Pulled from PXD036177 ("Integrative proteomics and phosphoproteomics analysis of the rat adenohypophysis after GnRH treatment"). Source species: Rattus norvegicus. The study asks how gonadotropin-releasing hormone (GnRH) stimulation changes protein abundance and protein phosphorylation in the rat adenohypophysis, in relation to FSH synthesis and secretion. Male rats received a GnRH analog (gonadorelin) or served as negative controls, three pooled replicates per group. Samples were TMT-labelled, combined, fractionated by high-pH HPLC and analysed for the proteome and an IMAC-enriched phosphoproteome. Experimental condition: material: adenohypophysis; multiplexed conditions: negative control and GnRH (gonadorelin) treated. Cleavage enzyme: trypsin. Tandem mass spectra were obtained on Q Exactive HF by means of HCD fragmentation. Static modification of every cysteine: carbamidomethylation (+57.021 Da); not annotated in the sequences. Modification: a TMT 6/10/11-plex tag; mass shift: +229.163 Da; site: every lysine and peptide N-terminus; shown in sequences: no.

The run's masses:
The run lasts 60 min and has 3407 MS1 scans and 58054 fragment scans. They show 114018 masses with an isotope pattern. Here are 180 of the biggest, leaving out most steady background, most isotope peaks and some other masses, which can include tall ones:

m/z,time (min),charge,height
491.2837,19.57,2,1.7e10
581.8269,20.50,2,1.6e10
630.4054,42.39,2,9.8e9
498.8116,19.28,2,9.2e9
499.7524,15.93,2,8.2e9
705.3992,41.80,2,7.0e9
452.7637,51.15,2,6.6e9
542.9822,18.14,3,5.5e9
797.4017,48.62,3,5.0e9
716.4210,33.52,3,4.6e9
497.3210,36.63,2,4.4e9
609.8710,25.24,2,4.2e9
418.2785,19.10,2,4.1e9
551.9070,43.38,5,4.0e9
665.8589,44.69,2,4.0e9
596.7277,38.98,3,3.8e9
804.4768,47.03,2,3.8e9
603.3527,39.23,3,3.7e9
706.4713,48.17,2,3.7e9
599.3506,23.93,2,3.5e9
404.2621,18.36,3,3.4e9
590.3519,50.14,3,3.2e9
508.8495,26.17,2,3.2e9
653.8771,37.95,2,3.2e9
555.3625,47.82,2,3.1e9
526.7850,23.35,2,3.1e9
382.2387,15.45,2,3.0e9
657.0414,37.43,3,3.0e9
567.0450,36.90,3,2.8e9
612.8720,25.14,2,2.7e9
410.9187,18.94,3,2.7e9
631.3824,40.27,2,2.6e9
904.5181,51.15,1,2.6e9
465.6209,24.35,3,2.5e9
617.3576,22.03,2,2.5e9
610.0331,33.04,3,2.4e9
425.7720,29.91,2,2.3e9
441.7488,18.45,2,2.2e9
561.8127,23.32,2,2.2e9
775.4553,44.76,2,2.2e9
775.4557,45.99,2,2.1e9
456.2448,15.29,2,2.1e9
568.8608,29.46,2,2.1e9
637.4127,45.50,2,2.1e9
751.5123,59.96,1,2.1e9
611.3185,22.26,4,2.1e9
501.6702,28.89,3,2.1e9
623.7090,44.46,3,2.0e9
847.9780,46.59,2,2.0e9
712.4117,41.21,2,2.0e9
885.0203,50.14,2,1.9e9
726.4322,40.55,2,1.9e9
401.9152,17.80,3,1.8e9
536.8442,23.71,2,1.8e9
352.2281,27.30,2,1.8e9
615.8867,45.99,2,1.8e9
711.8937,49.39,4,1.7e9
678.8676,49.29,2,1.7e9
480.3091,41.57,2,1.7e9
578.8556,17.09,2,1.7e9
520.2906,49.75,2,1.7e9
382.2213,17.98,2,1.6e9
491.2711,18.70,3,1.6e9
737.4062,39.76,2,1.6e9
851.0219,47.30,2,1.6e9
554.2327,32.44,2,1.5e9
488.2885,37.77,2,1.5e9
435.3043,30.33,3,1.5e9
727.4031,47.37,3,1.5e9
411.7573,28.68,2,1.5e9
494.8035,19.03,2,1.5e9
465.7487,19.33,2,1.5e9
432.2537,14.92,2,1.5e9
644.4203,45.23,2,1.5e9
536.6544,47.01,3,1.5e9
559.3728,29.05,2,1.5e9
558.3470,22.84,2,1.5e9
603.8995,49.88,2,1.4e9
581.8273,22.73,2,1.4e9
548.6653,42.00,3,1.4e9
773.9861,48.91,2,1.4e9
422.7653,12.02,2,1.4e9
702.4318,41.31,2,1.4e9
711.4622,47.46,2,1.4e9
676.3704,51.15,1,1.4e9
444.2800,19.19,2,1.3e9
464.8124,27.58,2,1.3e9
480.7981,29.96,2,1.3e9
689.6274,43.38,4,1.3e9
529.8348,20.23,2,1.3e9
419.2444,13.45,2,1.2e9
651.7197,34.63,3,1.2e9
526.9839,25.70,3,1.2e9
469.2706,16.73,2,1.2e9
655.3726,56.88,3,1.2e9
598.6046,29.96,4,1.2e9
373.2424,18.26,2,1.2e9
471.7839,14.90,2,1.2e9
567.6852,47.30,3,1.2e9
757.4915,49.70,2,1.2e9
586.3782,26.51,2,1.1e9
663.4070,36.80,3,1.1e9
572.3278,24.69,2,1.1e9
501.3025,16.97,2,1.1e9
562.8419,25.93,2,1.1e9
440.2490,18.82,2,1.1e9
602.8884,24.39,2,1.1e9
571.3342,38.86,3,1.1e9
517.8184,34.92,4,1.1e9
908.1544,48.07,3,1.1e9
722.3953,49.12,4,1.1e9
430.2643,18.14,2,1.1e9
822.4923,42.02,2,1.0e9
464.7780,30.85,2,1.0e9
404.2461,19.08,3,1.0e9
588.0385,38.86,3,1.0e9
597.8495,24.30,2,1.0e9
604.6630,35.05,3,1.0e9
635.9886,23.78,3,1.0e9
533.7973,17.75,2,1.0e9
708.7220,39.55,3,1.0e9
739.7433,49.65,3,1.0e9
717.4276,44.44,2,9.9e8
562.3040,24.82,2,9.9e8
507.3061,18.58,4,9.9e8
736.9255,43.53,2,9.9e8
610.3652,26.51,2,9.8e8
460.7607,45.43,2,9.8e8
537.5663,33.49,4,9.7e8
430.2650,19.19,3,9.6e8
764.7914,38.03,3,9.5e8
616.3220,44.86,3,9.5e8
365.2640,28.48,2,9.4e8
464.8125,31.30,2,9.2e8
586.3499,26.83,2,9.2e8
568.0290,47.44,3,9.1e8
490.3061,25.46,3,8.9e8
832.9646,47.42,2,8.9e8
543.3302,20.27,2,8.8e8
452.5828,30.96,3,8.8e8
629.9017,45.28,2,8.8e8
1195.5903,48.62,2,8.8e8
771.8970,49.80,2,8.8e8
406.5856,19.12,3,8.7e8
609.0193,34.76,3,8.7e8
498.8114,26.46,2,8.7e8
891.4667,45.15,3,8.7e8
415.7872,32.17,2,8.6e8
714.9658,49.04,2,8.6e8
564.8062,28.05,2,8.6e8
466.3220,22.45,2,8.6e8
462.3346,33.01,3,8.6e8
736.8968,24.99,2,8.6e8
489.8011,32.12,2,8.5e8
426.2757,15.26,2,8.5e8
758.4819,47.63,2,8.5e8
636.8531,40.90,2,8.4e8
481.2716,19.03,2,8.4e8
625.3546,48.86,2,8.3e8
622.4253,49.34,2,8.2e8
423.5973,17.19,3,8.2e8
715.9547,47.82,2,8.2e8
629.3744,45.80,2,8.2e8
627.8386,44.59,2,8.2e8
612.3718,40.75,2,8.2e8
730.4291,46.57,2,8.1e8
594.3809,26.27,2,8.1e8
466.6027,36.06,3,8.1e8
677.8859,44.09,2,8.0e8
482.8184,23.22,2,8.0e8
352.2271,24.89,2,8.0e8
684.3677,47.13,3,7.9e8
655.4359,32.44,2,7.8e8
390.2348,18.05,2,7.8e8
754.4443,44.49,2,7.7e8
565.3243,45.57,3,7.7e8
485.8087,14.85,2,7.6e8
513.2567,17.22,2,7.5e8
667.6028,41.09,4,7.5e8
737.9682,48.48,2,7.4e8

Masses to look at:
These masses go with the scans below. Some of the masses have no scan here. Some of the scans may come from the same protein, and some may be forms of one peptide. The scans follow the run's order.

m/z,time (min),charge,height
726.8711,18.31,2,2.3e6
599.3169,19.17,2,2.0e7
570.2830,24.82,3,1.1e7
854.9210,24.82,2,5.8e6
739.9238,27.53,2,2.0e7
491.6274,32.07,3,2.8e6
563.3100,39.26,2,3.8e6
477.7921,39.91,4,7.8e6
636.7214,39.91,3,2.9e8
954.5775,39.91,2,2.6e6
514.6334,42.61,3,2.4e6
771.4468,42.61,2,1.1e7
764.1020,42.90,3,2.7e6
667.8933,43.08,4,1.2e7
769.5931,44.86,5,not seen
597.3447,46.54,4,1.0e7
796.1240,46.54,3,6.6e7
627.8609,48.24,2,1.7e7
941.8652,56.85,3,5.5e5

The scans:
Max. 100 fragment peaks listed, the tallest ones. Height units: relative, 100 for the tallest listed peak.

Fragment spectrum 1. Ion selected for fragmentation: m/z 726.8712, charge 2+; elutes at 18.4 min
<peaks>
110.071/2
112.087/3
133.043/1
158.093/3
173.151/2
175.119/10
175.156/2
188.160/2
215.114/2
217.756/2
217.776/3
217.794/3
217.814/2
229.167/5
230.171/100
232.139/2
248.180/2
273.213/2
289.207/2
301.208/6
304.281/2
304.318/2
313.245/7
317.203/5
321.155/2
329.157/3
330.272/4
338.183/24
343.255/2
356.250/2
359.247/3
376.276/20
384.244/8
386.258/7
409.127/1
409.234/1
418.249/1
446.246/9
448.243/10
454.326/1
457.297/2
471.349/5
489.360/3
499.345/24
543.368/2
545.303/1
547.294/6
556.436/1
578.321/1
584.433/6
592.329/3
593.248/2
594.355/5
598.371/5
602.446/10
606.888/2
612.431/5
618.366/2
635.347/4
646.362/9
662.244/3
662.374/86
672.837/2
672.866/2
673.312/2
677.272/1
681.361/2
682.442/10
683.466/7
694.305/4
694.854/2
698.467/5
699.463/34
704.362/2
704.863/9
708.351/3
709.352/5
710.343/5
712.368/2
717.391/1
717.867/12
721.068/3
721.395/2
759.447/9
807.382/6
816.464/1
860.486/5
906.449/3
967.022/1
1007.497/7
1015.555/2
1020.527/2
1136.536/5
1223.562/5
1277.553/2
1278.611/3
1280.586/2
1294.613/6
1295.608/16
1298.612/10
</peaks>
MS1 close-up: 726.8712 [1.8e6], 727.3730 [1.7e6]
Match: SETVLTCSNGR
How sure: 0.99
Lower-ranked matches: none
From: Integrin alpha 3 variant B (Itga3, I4DUB5)
Ion assignments: whole tag at 230.17, precursor-H2O++ at 717.87, y(1)+ at 175.12, b(4)+ at 646.36, b(5)+ at 759.45, b(2)+ at 446.25, y(9)+ at 1007.50, b(3)+ at 547.29, y(7)+ at 807.38, y(10)+ at 1136.54, b(6)+ at 860.49, b(1)+ at 317.20, b(10)+ at 1278.61, y(1)-NH3+ at 158.09, imm R-NH3 at 112.09, y(3)-NH3+ at 329.16, y(8)+ at 906.45, b(7)+ at 1020.53, a(1)+ at 289.21, a(4)+ at 618.37, y(5)+ at 593.25, y(2)+ at 232.14, y(2)-NH3+ at 215.11, y(6)-NH3+ at 677.27, a(2)+ at 418.25, imm C(cam) at 133.04

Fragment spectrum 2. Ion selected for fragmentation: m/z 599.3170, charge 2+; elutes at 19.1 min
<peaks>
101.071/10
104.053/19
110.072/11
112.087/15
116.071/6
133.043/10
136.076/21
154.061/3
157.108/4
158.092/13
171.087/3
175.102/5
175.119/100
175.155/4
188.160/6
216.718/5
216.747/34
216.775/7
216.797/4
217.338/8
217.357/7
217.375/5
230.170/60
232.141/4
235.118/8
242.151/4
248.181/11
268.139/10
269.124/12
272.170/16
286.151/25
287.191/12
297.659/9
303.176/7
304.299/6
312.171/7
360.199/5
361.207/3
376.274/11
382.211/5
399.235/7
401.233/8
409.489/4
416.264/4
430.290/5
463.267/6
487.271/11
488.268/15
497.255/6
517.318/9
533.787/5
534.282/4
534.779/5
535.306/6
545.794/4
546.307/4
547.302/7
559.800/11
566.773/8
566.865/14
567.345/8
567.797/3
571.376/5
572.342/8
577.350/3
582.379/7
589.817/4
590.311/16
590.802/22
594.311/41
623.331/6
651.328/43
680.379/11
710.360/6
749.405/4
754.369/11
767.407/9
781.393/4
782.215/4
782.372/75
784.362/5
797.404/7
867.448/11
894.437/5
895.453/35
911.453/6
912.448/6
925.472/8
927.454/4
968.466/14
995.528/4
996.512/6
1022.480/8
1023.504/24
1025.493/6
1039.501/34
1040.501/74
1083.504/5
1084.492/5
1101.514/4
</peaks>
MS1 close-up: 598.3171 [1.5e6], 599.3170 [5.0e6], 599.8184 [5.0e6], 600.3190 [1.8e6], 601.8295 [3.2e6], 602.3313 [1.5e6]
Match: GNSYMIQR
How sure: 0.99
Lower-ranked matches: none
From: Integrin alpha 3 variant B (Itga3, I4DUB5)
Ion assignments: y(1)+ at 175.12, b(5)+ at 782.37, whole tag at 230.17, b(4)+ at 651.33, b(6)+ at 895.45, y(2)-NH3+ at 286.15, b(7)+ at 1023.50, precursor-NH3++ at 590.80, imm Y at 136.08, imm M at 104.05, precursor-H2O++ at 590.31, imm R-NH3 at 112.09, b(3)+ at 488.27, y(1)-NH3+ at 158.09, b(1)+ at 287.19, imm Q at 101.07, b(2)+ at 401.23, y(4)+ at 547.30, y(6)+ at 797.40, y(3)-NH3+ at 399.24, y(2)+ at 303.18, a(4)+ at 623.33, y(5)+ at 710.36, y(7)+ at 911.45, y(1)-H2O+ at 157.11, y(3)+ at 416.26

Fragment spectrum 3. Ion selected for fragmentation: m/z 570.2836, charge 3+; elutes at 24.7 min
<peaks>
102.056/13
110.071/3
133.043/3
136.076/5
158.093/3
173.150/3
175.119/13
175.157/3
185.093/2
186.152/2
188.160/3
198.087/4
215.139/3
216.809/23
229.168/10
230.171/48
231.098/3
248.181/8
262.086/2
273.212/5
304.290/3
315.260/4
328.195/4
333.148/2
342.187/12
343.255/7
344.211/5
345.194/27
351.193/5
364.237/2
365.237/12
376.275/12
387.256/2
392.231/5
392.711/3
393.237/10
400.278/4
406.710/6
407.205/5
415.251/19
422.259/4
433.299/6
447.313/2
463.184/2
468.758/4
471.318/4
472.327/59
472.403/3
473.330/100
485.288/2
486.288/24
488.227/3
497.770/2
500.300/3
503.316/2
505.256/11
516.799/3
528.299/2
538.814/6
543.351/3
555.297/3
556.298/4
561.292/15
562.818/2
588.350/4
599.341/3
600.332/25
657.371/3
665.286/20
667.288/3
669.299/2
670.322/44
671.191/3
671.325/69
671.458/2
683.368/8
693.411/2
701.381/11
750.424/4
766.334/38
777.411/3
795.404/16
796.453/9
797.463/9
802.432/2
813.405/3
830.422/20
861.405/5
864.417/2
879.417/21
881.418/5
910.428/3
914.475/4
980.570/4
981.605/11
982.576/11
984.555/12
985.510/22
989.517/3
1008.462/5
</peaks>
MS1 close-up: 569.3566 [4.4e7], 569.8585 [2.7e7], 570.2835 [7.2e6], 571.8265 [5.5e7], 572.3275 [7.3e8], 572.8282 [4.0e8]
Match: NAANTELTCCGIR
How sure: 0.99
Lower-ranked matches: none
From: Armadillo repeat-containing protein 6 (Armc6, A0A9K3Y7P0)
Ion assignments: whole tag at 230.17, y(6)+ at 766.33, b(4)+ at 600.33, b(3)+ at 486.29, y(7)+ at 879.42, b(6)+ at 830.42, y(5)+ at 665.29, b(2)+ at 415.25, imm E at 102.06, y(1)+ at 175.12, b(5)+ at 701.38, y(4)+ at 505.26, b(5)-H2O+ at 683.37, y(8)+ at 1008.46, b(1)+ at 344.21, y(7)-H2O+ at 861.41, y(3)-NH3+ at 328.20, y(1)-NH3+ at 158.09, imm C(cam) at 133.04, y(4)-NH3+ at 488.23, a(6)+ at 802.43, a(2)+ at 387.26, y(5)++ at 333.15

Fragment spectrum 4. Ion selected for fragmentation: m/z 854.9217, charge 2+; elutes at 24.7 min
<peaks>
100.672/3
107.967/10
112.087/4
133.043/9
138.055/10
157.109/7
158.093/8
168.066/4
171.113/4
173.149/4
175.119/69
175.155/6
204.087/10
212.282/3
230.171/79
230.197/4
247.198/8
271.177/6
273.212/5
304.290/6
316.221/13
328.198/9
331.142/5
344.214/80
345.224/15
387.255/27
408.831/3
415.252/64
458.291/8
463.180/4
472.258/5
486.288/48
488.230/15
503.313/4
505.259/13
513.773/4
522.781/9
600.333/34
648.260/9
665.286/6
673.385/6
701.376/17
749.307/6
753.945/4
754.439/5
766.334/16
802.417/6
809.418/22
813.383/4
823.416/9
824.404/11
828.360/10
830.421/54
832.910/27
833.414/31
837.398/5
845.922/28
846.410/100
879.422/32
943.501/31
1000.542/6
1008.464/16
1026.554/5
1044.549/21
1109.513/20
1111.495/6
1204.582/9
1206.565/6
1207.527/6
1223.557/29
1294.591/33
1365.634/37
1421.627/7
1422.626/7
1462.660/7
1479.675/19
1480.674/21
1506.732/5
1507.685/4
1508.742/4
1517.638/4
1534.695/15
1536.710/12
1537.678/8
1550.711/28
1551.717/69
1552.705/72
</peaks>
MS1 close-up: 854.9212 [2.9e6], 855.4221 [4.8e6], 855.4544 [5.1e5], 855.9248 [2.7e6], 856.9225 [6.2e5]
The same neutral mass as scan 3, in a different charge state and at about the same time. Shared peaks include scan 3's b(5)+, b(6)+, y(1)+, y(4)+, y(5)+, y(6)+, y(7)+ and y(8)+.
Match: NAANTELTCCGIR
How sure: 0.99
Lower-ranked matches: none
From: Armadillo repeat-containing protein 6 (Armc6, A0A9K3Y7P0)
Ion assignments: precursor-NH3++ at 846.41, b(1)+ at 344.21, whole tag at 230.17, y(1)+ at 175.12, b(2)+ at 415.25, b(6)+ at 830.42, b(3)+ at 486.29, y(12)+ at 1365.63, b(4)+ at 600.33, y(11)+ at 1294.59, y(7)+ at 879.42, b(7)+ at 943.50, y(10)+ at 1223.56, precursor-H2O++ at 845.92, a(2)+ at 387.26, b(8)+ at 1044.55, y(9)+ at 1109.51, b(5)+ at 701.38, y(6)+ at 766.33, y(8)+ at 1008.46, y(3)+ at 345.22, b(12)+ at 1534.70, y(4)-NH3+ at 488.23, a(1)+ at 316.22, y(4)+ at 505.26, y(5)-NH3+ at 648.26, b(9)+ at 1204.58, y(3)-NH3+ at 328.20, imm C(cam) at 133.04, y(1)-NH3+ at 158.09, a(3)+ at 458.29, b(11)+ iso1 at 1422.63, y(1)-H2O+ at 157.11, b(11)+ at 1421.63, y(6)-NH3+ at 749.31, y(2)-NH3+ at 271.18, y(5)+ at 665.29, a(5)+ at 673.39, a(12)+ at 1506.73, b(8)-H2O+ at 1026.55, int CGI at 331.14, imm R-NH3 at 112.09, b(6)-NH3+ at 813.38, int GI at 171.11

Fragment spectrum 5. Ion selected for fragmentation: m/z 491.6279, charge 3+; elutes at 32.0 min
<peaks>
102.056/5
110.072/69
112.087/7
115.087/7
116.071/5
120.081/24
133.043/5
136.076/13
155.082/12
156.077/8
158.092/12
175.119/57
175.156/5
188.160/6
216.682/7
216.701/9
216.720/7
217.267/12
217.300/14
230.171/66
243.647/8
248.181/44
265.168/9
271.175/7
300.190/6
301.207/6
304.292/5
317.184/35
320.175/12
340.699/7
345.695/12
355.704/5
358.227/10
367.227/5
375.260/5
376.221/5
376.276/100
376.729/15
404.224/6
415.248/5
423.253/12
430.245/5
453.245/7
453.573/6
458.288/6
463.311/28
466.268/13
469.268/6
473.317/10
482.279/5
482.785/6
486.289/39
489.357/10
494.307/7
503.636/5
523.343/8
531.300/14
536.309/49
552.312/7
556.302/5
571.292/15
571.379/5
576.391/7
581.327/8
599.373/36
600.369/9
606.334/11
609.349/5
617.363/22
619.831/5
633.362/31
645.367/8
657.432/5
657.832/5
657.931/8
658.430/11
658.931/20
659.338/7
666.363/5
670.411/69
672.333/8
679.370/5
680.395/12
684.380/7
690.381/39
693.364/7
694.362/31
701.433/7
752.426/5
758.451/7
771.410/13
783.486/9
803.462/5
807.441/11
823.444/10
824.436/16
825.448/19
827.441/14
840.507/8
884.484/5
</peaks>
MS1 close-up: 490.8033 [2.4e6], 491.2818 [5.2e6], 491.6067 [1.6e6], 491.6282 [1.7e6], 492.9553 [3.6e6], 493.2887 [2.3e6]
Match: QQLAIGPCK
How sure: 0.99
Lower-ranked matches: none
From: Arf-GAP with GTPase, ANK repeat and PH domain-containing protein 3 (Agap3, A0A0G2K2D4)
Ion assignments: y(1)+ at 376.28, b(4)+ at 670.41, whole tag at 230.17, y(2)+ at 536.31, b(2)+ at 486.29, y(4)+ at 690.38, b(3)+ at 599.37, y(3)++ at 317.18, y(3)+ at 633.36, y(4)++ at 345.70, b(1)+ at 358.23, b(5)+ at 783.49, b(6)+ at 840.51, a(2)+ at 458.29, b(2)-NH3+ at 469.27, a(3)+ at 571.38, imm C(cam) at 133.04, y(5)+ at 803.46

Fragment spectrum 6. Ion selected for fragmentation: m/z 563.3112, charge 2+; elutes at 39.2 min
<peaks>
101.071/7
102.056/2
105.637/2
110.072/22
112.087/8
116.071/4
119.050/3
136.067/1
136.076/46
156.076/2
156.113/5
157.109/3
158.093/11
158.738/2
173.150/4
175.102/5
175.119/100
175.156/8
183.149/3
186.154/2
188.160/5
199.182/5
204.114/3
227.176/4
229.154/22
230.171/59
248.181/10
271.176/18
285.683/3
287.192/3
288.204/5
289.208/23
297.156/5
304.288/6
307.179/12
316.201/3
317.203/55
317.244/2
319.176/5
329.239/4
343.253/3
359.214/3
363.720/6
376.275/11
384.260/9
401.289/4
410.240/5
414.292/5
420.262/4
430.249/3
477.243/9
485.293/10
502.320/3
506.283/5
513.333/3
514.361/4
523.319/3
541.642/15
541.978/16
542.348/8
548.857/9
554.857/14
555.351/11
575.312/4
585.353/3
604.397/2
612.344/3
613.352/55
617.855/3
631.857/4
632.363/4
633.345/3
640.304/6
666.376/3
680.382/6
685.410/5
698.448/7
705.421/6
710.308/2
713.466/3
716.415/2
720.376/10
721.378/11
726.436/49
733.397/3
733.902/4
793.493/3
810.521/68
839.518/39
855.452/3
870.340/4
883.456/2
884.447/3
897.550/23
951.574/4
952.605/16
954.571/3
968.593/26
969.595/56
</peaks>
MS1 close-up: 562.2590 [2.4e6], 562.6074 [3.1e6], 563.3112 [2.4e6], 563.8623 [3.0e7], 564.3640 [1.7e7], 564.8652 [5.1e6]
Match: no peptide assigned

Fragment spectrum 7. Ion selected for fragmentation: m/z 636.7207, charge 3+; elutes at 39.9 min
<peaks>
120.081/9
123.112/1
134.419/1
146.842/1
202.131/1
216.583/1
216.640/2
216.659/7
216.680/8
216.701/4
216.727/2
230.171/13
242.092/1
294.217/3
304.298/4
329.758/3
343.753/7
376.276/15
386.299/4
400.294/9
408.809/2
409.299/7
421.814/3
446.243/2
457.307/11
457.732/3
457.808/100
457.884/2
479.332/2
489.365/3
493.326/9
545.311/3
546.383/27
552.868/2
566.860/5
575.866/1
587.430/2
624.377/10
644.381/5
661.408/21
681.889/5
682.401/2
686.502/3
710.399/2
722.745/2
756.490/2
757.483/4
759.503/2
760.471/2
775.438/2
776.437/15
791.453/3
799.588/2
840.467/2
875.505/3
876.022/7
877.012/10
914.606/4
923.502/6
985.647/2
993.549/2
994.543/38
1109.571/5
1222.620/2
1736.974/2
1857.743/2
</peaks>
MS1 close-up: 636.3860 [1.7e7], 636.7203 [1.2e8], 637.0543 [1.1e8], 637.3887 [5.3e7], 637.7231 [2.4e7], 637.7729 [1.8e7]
Match: KVIN(+0.98)AFDDGLK
How sure: 0.99
Lower-ranked matches: none
From: Globin a1 (Hbb-b1, Q62669)
Ion assignments: b(4)++ at 457.81, y(7)+ at 994.54, y(3)+ at 546.38, y(4)+ at 661.41, y(1)+ at 376.28, y(5)+ at 776.44, whole tag at 230.17, b(7)++ at 624.38, b(5)++ at 493.33, b(3)++ at 400.29, imm F at 120.08, b(2)++ at 343.75, y(6)+ at 923.50, y(8)+ at 1109.57, b(8)++ at 681.89, y(4)-NH3+ at 644.38, b(6)++ at 566.86, b(4)+ at 914.61, b(2)+ at 686.50, b(1)++ at 294.22, y(2)+ at 489.37, b(1)+ at 587.43, b(5)+ at 985.65, b(3)+ at 799.59, b(9)++ at 710.40

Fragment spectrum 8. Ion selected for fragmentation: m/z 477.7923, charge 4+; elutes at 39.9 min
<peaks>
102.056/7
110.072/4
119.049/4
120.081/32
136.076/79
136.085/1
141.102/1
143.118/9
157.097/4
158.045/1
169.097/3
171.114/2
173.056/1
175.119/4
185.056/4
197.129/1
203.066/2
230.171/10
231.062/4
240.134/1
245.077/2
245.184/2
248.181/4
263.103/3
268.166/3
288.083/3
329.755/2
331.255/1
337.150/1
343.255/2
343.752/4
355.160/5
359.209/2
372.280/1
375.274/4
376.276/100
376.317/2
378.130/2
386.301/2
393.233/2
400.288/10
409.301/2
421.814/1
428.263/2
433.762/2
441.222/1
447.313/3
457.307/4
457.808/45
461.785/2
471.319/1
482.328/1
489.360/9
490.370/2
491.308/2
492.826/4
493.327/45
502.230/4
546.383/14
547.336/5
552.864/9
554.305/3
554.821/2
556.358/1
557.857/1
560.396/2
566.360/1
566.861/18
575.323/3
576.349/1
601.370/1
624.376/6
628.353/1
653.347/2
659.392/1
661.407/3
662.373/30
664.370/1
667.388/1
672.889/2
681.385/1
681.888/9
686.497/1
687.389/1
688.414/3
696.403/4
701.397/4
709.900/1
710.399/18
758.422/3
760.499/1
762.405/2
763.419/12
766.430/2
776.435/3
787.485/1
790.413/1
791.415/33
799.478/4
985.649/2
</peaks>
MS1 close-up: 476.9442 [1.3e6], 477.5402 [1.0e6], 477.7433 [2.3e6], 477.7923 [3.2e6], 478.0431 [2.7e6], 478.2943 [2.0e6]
Same neutral mass as scan 7, in a different charge state and at about the same time. Shared peaks include that scan's b(7)++, b(8)++, b(9)++, y(1)+, y(2)+, y(3)+, y(4)+ and y(5)+.
Match: KVIN(+0.98)AFDDGLK
How sure: 0.98
Lower-ranked matches: none
From: Globin a1 (Hbb-b1, Q62669)
Ion assignments: y(1)+ at 376.28, b(4)++ at 457.81, b(5)++ at 493.33, imm F at 120.08, b(6)++ at 566.86, b(9)++ at 710.40, y(3)+ at 546.38, whole tag at 230.17, b(8)++ at 681.89, y(2)+ at 489.36, int GL-CO at 143.12, b(7)++ at 624.38, int DD at 231.06, b(9)-H2O++ at 701.40, b(2)++ at 343.75, int FD at 263.10, int DDG at 288.08, y(5)+ at 776.44, y(4)+ at 661.41, y(5)-H2O+ at 758.42, int FDD at 378.13, b(8)-H2O++ at 672.89, y(2)++ at 245.18, b(5)+ at 985.65, int GL at 171.11, int DD-CO at 203.07, b(6)-H2O++ at 557.86, b(2)+ at 686.50, int DG at 173.06

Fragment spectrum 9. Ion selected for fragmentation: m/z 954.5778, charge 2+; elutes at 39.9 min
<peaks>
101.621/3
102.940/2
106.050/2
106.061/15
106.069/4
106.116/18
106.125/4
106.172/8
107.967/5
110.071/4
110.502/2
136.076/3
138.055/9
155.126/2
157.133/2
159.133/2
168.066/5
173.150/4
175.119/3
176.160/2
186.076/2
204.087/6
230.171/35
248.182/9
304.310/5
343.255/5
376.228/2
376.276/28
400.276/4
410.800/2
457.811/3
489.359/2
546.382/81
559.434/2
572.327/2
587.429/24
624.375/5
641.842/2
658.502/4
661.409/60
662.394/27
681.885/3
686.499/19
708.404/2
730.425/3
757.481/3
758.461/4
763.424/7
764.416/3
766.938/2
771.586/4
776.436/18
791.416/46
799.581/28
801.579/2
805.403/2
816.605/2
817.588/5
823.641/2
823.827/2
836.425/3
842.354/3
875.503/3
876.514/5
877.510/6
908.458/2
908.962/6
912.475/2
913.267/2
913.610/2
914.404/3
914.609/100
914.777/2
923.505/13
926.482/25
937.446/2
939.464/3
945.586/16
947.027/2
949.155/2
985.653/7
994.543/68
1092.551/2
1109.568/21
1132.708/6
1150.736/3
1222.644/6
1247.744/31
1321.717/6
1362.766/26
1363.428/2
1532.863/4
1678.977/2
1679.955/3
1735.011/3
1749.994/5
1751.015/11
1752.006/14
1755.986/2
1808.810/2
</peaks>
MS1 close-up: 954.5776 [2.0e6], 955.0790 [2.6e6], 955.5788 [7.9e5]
The same neutral mass as scan 7, at another charge and at about the same time. The peaks in common include that scan's y(1)+, y(2)+, y(3)+, y(4)+, y(5)+, y(6)+, y(7)+ and y(8)+.
Match: KVIN(+0.98)AFDDGLK
How sure: 0.99
Lower-ranked matches: none
From: Globin a1 (Hbb-b1, Q62669)
Ion assignments: b(4)+ at 914.61, y(3)+ at 546.38, y(7)+ at 994.54, y(4)+ at 661.41, whole tag at 230.17, b(7)+ at 1247.74, b(3)+ at 799.58, y(1)+ at 376.28, b(8)+ at 1362.77, b(1)+ at 587.43, y(8)+ at 1109.57, b(2)+ at 686.50, y(5)+ at 776.44, y(6)+ at 923.51, b(5)+ at 985.65, b(6)+ at 1132.71, y(9)+ at 1222.64, y(10)+ at 1321.72, b(7)++ at 624.38, b(10)+ at 1532.86, a(2)+ at 658.50, a(3)+ at 771.59, b(8)++ at 681.89, y(2)+ at 489.36, b(10)++ at 766.94, a(1)+ at 559.43, y(8)-NH3+ at 1092.55

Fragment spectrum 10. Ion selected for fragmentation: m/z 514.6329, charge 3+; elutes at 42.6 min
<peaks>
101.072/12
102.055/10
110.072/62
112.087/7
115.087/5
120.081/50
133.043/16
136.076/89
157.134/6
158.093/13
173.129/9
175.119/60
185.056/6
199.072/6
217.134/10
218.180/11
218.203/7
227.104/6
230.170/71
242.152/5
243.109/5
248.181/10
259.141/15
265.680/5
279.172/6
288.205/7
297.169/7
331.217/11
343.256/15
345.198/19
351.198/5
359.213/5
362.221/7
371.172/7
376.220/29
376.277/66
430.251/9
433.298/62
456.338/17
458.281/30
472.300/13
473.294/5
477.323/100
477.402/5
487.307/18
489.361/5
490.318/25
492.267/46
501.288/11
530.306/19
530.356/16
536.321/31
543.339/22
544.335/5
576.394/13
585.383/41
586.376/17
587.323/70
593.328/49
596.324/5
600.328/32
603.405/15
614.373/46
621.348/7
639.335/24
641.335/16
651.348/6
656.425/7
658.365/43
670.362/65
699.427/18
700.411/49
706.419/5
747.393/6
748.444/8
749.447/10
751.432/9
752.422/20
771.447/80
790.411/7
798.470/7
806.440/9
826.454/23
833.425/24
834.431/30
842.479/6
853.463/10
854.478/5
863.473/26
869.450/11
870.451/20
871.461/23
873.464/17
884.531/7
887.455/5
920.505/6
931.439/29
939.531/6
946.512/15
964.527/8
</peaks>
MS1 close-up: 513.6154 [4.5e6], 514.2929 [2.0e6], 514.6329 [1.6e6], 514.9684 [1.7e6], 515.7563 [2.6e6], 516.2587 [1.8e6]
Match: IEDLALQNQIR
How sure: 0.99
Lower-ranked matches: none
From: Arf-GAP with GTPase, ANK repeat and PH domain-containing protein 3 (Agap3, A0A0G2K2D4)
Ion assignments: b(5)+ at 771.45, whole tag at 230.17, b(3)+ at 587.32, y(1)+ at 175.12, b(4)+ at 700.41, y(5)+ at 658.37, y(10)++ at 600.33, y(4)+ at 530.31, y(5)-NH3+ at 641.34, b(1)+ at 343.26, b(2)+ at 472.30, y(1)-NH3+ at 158.09, imm Q at 101.07, imm E at 102.06, imm R-NH3 at 112.09, y(2)+ at 288.21, b(6)+ at 884.53, y(7)+ at 842.48
Apparently also in the isolation window: LLEYDTVTK [z=3] - y(1)+ at 376.28, b(2)+ at 456.34, y(2)+ at 477.32, y(3)+ at 576.39, b(3)+ at 585.38, b(4)+ at 748.44, b(5)+ at 863.47, b(6)+ at 964.53

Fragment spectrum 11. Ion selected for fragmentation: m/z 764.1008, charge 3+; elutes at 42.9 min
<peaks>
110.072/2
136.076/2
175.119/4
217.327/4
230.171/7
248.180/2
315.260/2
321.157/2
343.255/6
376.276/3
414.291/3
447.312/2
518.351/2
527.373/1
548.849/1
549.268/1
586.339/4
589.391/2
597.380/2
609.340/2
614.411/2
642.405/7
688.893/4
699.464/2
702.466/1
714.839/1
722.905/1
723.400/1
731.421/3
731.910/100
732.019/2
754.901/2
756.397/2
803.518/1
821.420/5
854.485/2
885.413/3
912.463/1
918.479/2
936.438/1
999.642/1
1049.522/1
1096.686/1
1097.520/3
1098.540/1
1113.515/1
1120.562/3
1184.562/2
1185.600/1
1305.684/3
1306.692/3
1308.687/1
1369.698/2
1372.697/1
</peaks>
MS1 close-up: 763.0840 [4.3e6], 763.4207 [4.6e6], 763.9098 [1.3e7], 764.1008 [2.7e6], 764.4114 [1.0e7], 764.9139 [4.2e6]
Match: QLDPGGDQGPPPVTLAAAK
How sure: 0.90
Lower-ranked matches: none
From: Integrin alpha 3 variant B (Itga3, I4DUB5)
Ion assignments: whole tag at 230.17, b(3)+ at 586.34, y(1)+ at 376.28, y(4)+ at 589.39, y(3)+ at 518.35, y(2)+ at 447.31, y(10)++ at 597.38, y(6)+ at 803.52, y(9)+ at 1096.69, y(9)++ at 548.85, y(8)+ at 999.64, y(5)+ at 702.47, b(7)+ at 912.46

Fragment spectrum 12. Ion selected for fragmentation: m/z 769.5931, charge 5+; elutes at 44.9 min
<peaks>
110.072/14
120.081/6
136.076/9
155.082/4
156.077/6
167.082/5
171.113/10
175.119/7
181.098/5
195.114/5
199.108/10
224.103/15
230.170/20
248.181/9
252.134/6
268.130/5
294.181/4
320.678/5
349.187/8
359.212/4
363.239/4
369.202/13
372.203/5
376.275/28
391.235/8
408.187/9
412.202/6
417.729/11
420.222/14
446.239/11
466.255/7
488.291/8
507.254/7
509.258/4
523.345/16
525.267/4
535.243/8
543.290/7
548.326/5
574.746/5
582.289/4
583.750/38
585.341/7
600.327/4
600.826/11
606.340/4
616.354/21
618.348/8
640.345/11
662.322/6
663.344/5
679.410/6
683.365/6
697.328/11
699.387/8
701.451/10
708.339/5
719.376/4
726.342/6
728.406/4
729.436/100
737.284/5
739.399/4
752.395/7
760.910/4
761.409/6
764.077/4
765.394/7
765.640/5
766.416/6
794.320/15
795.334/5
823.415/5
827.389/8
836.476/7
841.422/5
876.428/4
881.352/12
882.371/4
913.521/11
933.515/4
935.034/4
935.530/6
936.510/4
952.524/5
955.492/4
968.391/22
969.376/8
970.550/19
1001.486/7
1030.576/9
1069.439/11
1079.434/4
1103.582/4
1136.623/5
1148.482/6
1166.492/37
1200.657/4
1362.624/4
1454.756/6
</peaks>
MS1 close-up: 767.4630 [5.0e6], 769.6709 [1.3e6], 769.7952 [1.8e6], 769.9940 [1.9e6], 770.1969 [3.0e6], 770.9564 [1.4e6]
Match: ELSGLPSGPSVGSGPPPPPPGPPPPPVPTSSGSDDSASR
How sure: 0.90
Lower-ranked matches: none
From: Adenylyl cyclase-associated protein 1 (Cap1, Q08163)
Ion assignments: b(5)+ at 729.44, y(12)++ at 583.75, y(12)+ at 1166.49, y(10)+ at 968.39, b(4)+ at 616.35, whole tag at 230.17, b(8)+ at 970.55, y(8)+ at 794.32, y(4)+ at 420.22, y(9)+ at 881.35, b(7)+ at 913.52, int PPPPG at 446.24, y(11)+ at 1069.44, int PT at 199.11, int GL at 171.11, int PPPV at 391.24, y(17)++ at 827.39, y(5)+ at 535.24, int GPPP at 349.19, int PPPPPV at 585.34, y(21)++ at 1001.49, int PPPPPG at 543.29, y(1)+ at 175.12, b(14)+ at 1454.76, y(12)-H2O+ at 1148.48, int GPP at 252.13, int PP at 195.11, y(5)++ at 268.13, b(10)-H2O+ at 1136.62, b(8)-H2O+ at 952.52, int PT-H2O at 181.10, y(12)-H2O++ at 574.75, int PPV at 294.18, b(1)+ at 359.21, int PSGPSV at 525.27, int GP at 155.08, y(14)+ at 1362.62

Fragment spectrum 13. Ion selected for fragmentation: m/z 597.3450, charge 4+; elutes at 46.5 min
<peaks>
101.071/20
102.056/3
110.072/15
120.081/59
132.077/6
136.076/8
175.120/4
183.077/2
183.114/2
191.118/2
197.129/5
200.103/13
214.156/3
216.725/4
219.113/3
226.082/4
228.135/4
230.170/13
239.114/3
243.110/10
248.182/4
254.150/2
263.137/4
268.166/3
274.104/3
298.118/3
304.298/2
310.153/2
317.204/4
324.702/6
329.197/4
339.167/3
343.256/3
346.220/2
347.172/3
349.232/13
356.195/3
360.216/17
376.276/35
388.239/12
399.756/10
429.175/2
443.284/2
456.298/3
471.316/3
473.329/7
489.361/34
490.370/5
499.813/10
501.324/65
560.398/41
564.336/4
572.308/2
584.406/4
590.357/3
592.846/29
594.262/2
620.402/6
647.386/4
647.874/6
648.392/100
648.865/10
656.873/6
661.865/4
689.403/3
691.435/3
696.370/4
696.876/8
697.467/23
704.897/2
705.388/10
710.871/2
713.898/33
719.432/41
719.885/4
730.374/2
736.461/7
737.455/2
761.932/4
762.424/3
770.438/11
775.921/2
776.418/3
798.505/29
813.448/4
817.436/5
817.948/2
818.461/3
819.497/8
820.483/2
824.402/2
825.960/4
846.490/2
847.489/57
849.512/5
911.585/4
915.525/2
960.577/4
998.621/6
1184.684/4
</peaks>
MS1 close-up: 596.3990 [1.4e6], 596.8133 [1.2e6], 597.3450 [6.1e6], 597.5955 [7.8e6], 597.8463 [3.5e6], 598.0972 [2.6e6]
Match: SALFAQINQGESITHALK
How sure: 0.99
Lower-ranked matches: none
From: Adenylyl cyclase-associated protein 1 (Cap1, Q08163)
Ion assignments: b(4)+ at 648.39, b(3)+ at 501.32, imm F at 120.08, b(6)+ at 847.49, b(5)+ at 719.43, y(3)+ at 560.40, y(1)+ at 376.28, y(2)+ at 489.36, y(11)++ at 713.90, y(5)+ at 798.51, y(9)++ at 592.85, imm Q at 101.07, imm H at 110.07, int AQ at 200.10, whole tag at 230.17, y(4)++ at 349.23, b(2)+ at 388.24, y(12)++ at 770.44, y(11)-NH3++ at 705.39, y(5)++ at 399.76, y(7)++ at 499.81, int NQ at 243.11, a(6)+ at 819.50, a(3)+ at 473.33, y(10)-H2O++ at 647.87, y(10)++ at 656.87, a(4)+ at 620.40, y(7)+ at 998.62, int IN at 228.14, y(13)-NH3++ at 825.96, y(12)-NH3++ at 761.93, y(8)++ at 564.34, y(9)+ at 1184.68, b(7)+ at 960.58, y(6)+ at 911.59, b(1)+ at 317.20, y(6)++ at 456.30, imm E at 102.06, a(5)+ at 691.44, int FA at 219.11, int TH at 239.11, int QIN at 356.20, int FAQ at 347.17, int GES at 274.10, int NQGE at 429.18, y(11)-H2O++ at 704.90, int THA at 310.15, int FA-CO at 191.12

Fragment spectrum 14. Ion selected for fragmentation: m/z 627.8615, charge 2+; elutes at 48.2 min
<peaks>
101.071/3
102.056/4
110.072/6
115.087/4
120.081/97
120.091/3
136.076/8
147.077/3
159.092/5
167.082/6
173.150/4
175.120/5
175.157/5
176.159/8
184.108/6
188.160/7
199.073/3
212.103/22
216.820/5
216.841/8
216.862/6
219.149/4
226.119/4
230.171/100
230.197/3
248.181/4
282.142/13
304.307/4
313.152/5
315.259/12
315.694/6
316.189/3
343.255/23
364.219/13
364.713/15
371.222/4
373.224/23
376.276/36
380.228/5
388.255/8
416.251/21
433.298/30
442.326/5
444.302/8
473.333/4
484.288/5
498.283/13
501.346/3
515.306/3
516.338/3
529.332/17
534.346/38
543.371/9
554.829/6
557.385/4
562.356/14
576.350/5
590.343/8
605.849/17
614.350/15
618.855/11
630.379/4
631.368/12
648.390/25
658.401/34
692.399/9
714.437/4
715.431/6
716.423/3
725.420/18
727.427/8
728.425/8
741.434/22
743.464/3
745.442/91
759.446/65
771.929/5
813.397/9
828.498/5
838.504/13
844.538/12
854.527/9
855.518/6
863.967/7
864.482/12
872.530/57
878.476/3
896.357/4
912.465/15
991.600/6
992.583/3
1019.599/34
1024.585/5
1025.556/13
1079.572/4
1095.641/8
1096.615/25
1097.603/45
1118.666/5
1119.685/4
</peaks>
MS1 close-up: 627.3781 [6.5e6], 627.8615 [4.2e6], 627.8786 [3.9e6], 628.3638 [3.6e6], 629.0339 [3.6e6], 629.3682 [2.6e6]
Match: LVTTVTEIAG with a sodium ion in place of a proton (+21.982 Da); the site is not settled
How sure: 0.30
Lower-ranked matches: anything else (prob. 0.70)
From: Adenylyl cyclase-associated protein 1 (Cap1, Q08163), if the peptide is right
Ion assignments: whole tag at 230.17, b(1)+ at 343.26, y(9)+ at 912.47, a(1)+ at 315.26, b(6)+ at 844.54, precursor-H2O++ at 618.86, y(8)+ at 813.40, b(3)+ at 543.37, b(2)+ at 442.33, y(2)+ at 147.08

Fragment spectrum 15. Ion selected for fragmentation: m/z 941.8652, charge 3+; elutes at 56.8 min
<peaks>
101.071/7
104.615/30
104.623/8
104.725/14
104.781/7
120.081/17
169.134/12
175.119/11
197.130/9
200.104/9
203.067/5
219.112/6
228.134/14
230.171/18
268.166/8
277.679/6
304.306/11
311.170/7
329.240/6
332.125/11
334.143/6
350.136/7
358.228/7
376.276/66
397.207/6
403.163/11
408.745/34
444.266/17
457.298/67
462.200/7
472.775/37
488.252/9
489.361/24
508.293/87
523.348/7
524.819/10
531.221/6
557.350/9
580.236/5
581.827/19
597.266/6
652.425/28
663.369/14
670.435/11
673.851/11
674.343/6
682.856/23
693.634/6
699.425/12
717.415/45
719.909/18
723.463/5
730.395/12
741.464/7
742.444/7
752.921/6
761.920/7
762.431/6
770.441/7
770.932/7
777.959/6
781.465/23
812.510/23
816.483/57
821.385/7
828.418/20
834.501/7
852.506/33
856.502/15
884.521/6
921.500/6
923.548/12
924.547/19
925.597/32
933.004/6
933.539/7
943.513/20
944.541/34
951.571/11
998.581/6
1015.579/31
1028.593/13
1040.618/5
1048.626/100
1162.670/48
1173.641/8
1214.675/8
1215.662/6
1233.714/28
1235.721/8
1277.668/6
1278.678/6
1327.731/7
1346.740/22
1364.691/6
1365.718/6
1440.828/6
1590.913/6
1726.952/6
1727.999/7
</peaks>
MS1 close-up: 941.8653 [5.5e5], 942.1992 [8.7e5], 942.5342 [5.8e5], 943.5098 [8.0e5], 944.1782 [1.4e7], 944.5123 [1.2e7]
Match: GAVPYVQAFDSLLANPVAEYLK
How sure: 0.99
Lower-ranked matches: none
From: Adenylyl cyclase-associated protein 1 (Cap1, Q08163)
Ion assignments: y(7)+ at 1048.63, b(3)+ at 457.30, y(1)+ at 376.28, b(6)+ at 816.48, y(8)+ at 1162.67, b(5)+ at 717.42, b(7)+ at 944.54, y(5)+ at 852.51, b(8)+ at 1015.58, y(3)+ at 652.43, y(9)+ at 1233.71, y(2)+ at 489.36, y(4)+ at 781.47, whole tag at 230.17, imm F at 120.08, int VQ at 228.13, int VP-CO at 169.13, int FDS-H2O at 332.13, y(6)+ at 951.57, y(7)++ at 524.82, int VP at 197.13, int PYVQ at 488.25, int QA at 200.10, int AVP at 268.17, int QAFD at 462.20, y(5)-H2O+ at 834.50, int NPV at 311.17, int FDS at 350.14, imm Q at 101.07, b(2)+ at 358.23, b(10)+ iso1 at 1278.68, int PVAE at 397.21, int AF at 219.11, int AFD at 334.14, b(10)+ at 1277.67, int DS at 203.07

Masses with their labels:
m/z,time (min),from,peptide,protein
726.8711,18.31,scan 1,SETVLTCSNGR,Itga3
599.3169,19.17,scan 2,GNSYMIQR,Itga3
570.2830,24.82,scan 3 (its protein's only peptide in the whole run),NAANTELTCCGIR,Armc6 (rests on one peptide)
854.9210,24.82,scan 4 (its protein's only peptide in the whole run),NAANTELTCCGIR,Armc6 (rests on one peptide)
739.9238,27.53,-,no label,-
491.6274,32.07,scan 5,QQLAIGPCK,Agap3
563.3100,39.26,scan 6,no label,-
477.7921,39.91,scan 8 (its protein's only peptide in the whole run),KVIN(+0.98)AFDDGLK,Hbb-b1 (rests on one peptide)
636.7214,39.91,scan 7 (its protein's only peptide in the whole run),KVIN(+0.98)AFDDGLK,Hbb-b1 (rests on one peptide)
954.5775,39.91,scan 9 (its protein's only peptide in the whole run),KVIN(+0.98)AFDDGLK,Hbb-b1 (rests on one peptide)
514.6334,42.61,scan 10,IEDLALQNQIR,Agap3
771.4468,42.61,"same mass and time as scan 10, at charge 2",IEDLALQNQIR,Agap3
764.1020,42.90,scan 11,QLDPGGDQGPPPVTLAAAK,Itga3
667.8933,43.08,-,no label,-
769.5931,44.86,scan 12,ELSGLPSGPSVGSGPPPPPPGPPPPPVPTSSGSDDSASR,Cap1
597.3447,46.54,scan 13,SALFAQINQGESITHALK,Cap1
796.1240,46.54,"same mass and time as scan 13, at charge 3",SALFAQINQGESITHALK,Cap1
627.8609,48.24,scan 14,"LVTTVTEIAG and a sodium ion in place of a proton (+21.982 Da), position not fixed by the fragments (only a guess)","Cap1, if the peptide is right"
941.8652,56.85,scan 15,GAVPYVQAFDSLLANPVAEYLK,Cap1

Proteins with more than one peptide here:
- Scans 1, 2 and 11: 3 peptides of Integrin alpha 3 variant B (Itga3, I4DUB5). These scans cover residues 222-229, 877-895 and 899-909 of its 1067 residues.
- Scans 5 and 10: 2 peptides of Arf-GAP with GTPase, ANK repeat and PH domain-containing protein 3 (Agap3, A0A0G2K2D4). These scans cover residues 92-102 and 291-299 of its 909 residues.
- Scans 12, 13 and 15: 3 peptides of Adenylyl cyclase-associated protein 1 (Cap1, Q08163). These scans cover residues 38-59 and 215-271 of its 474 residues. Scan 14 may belong here too.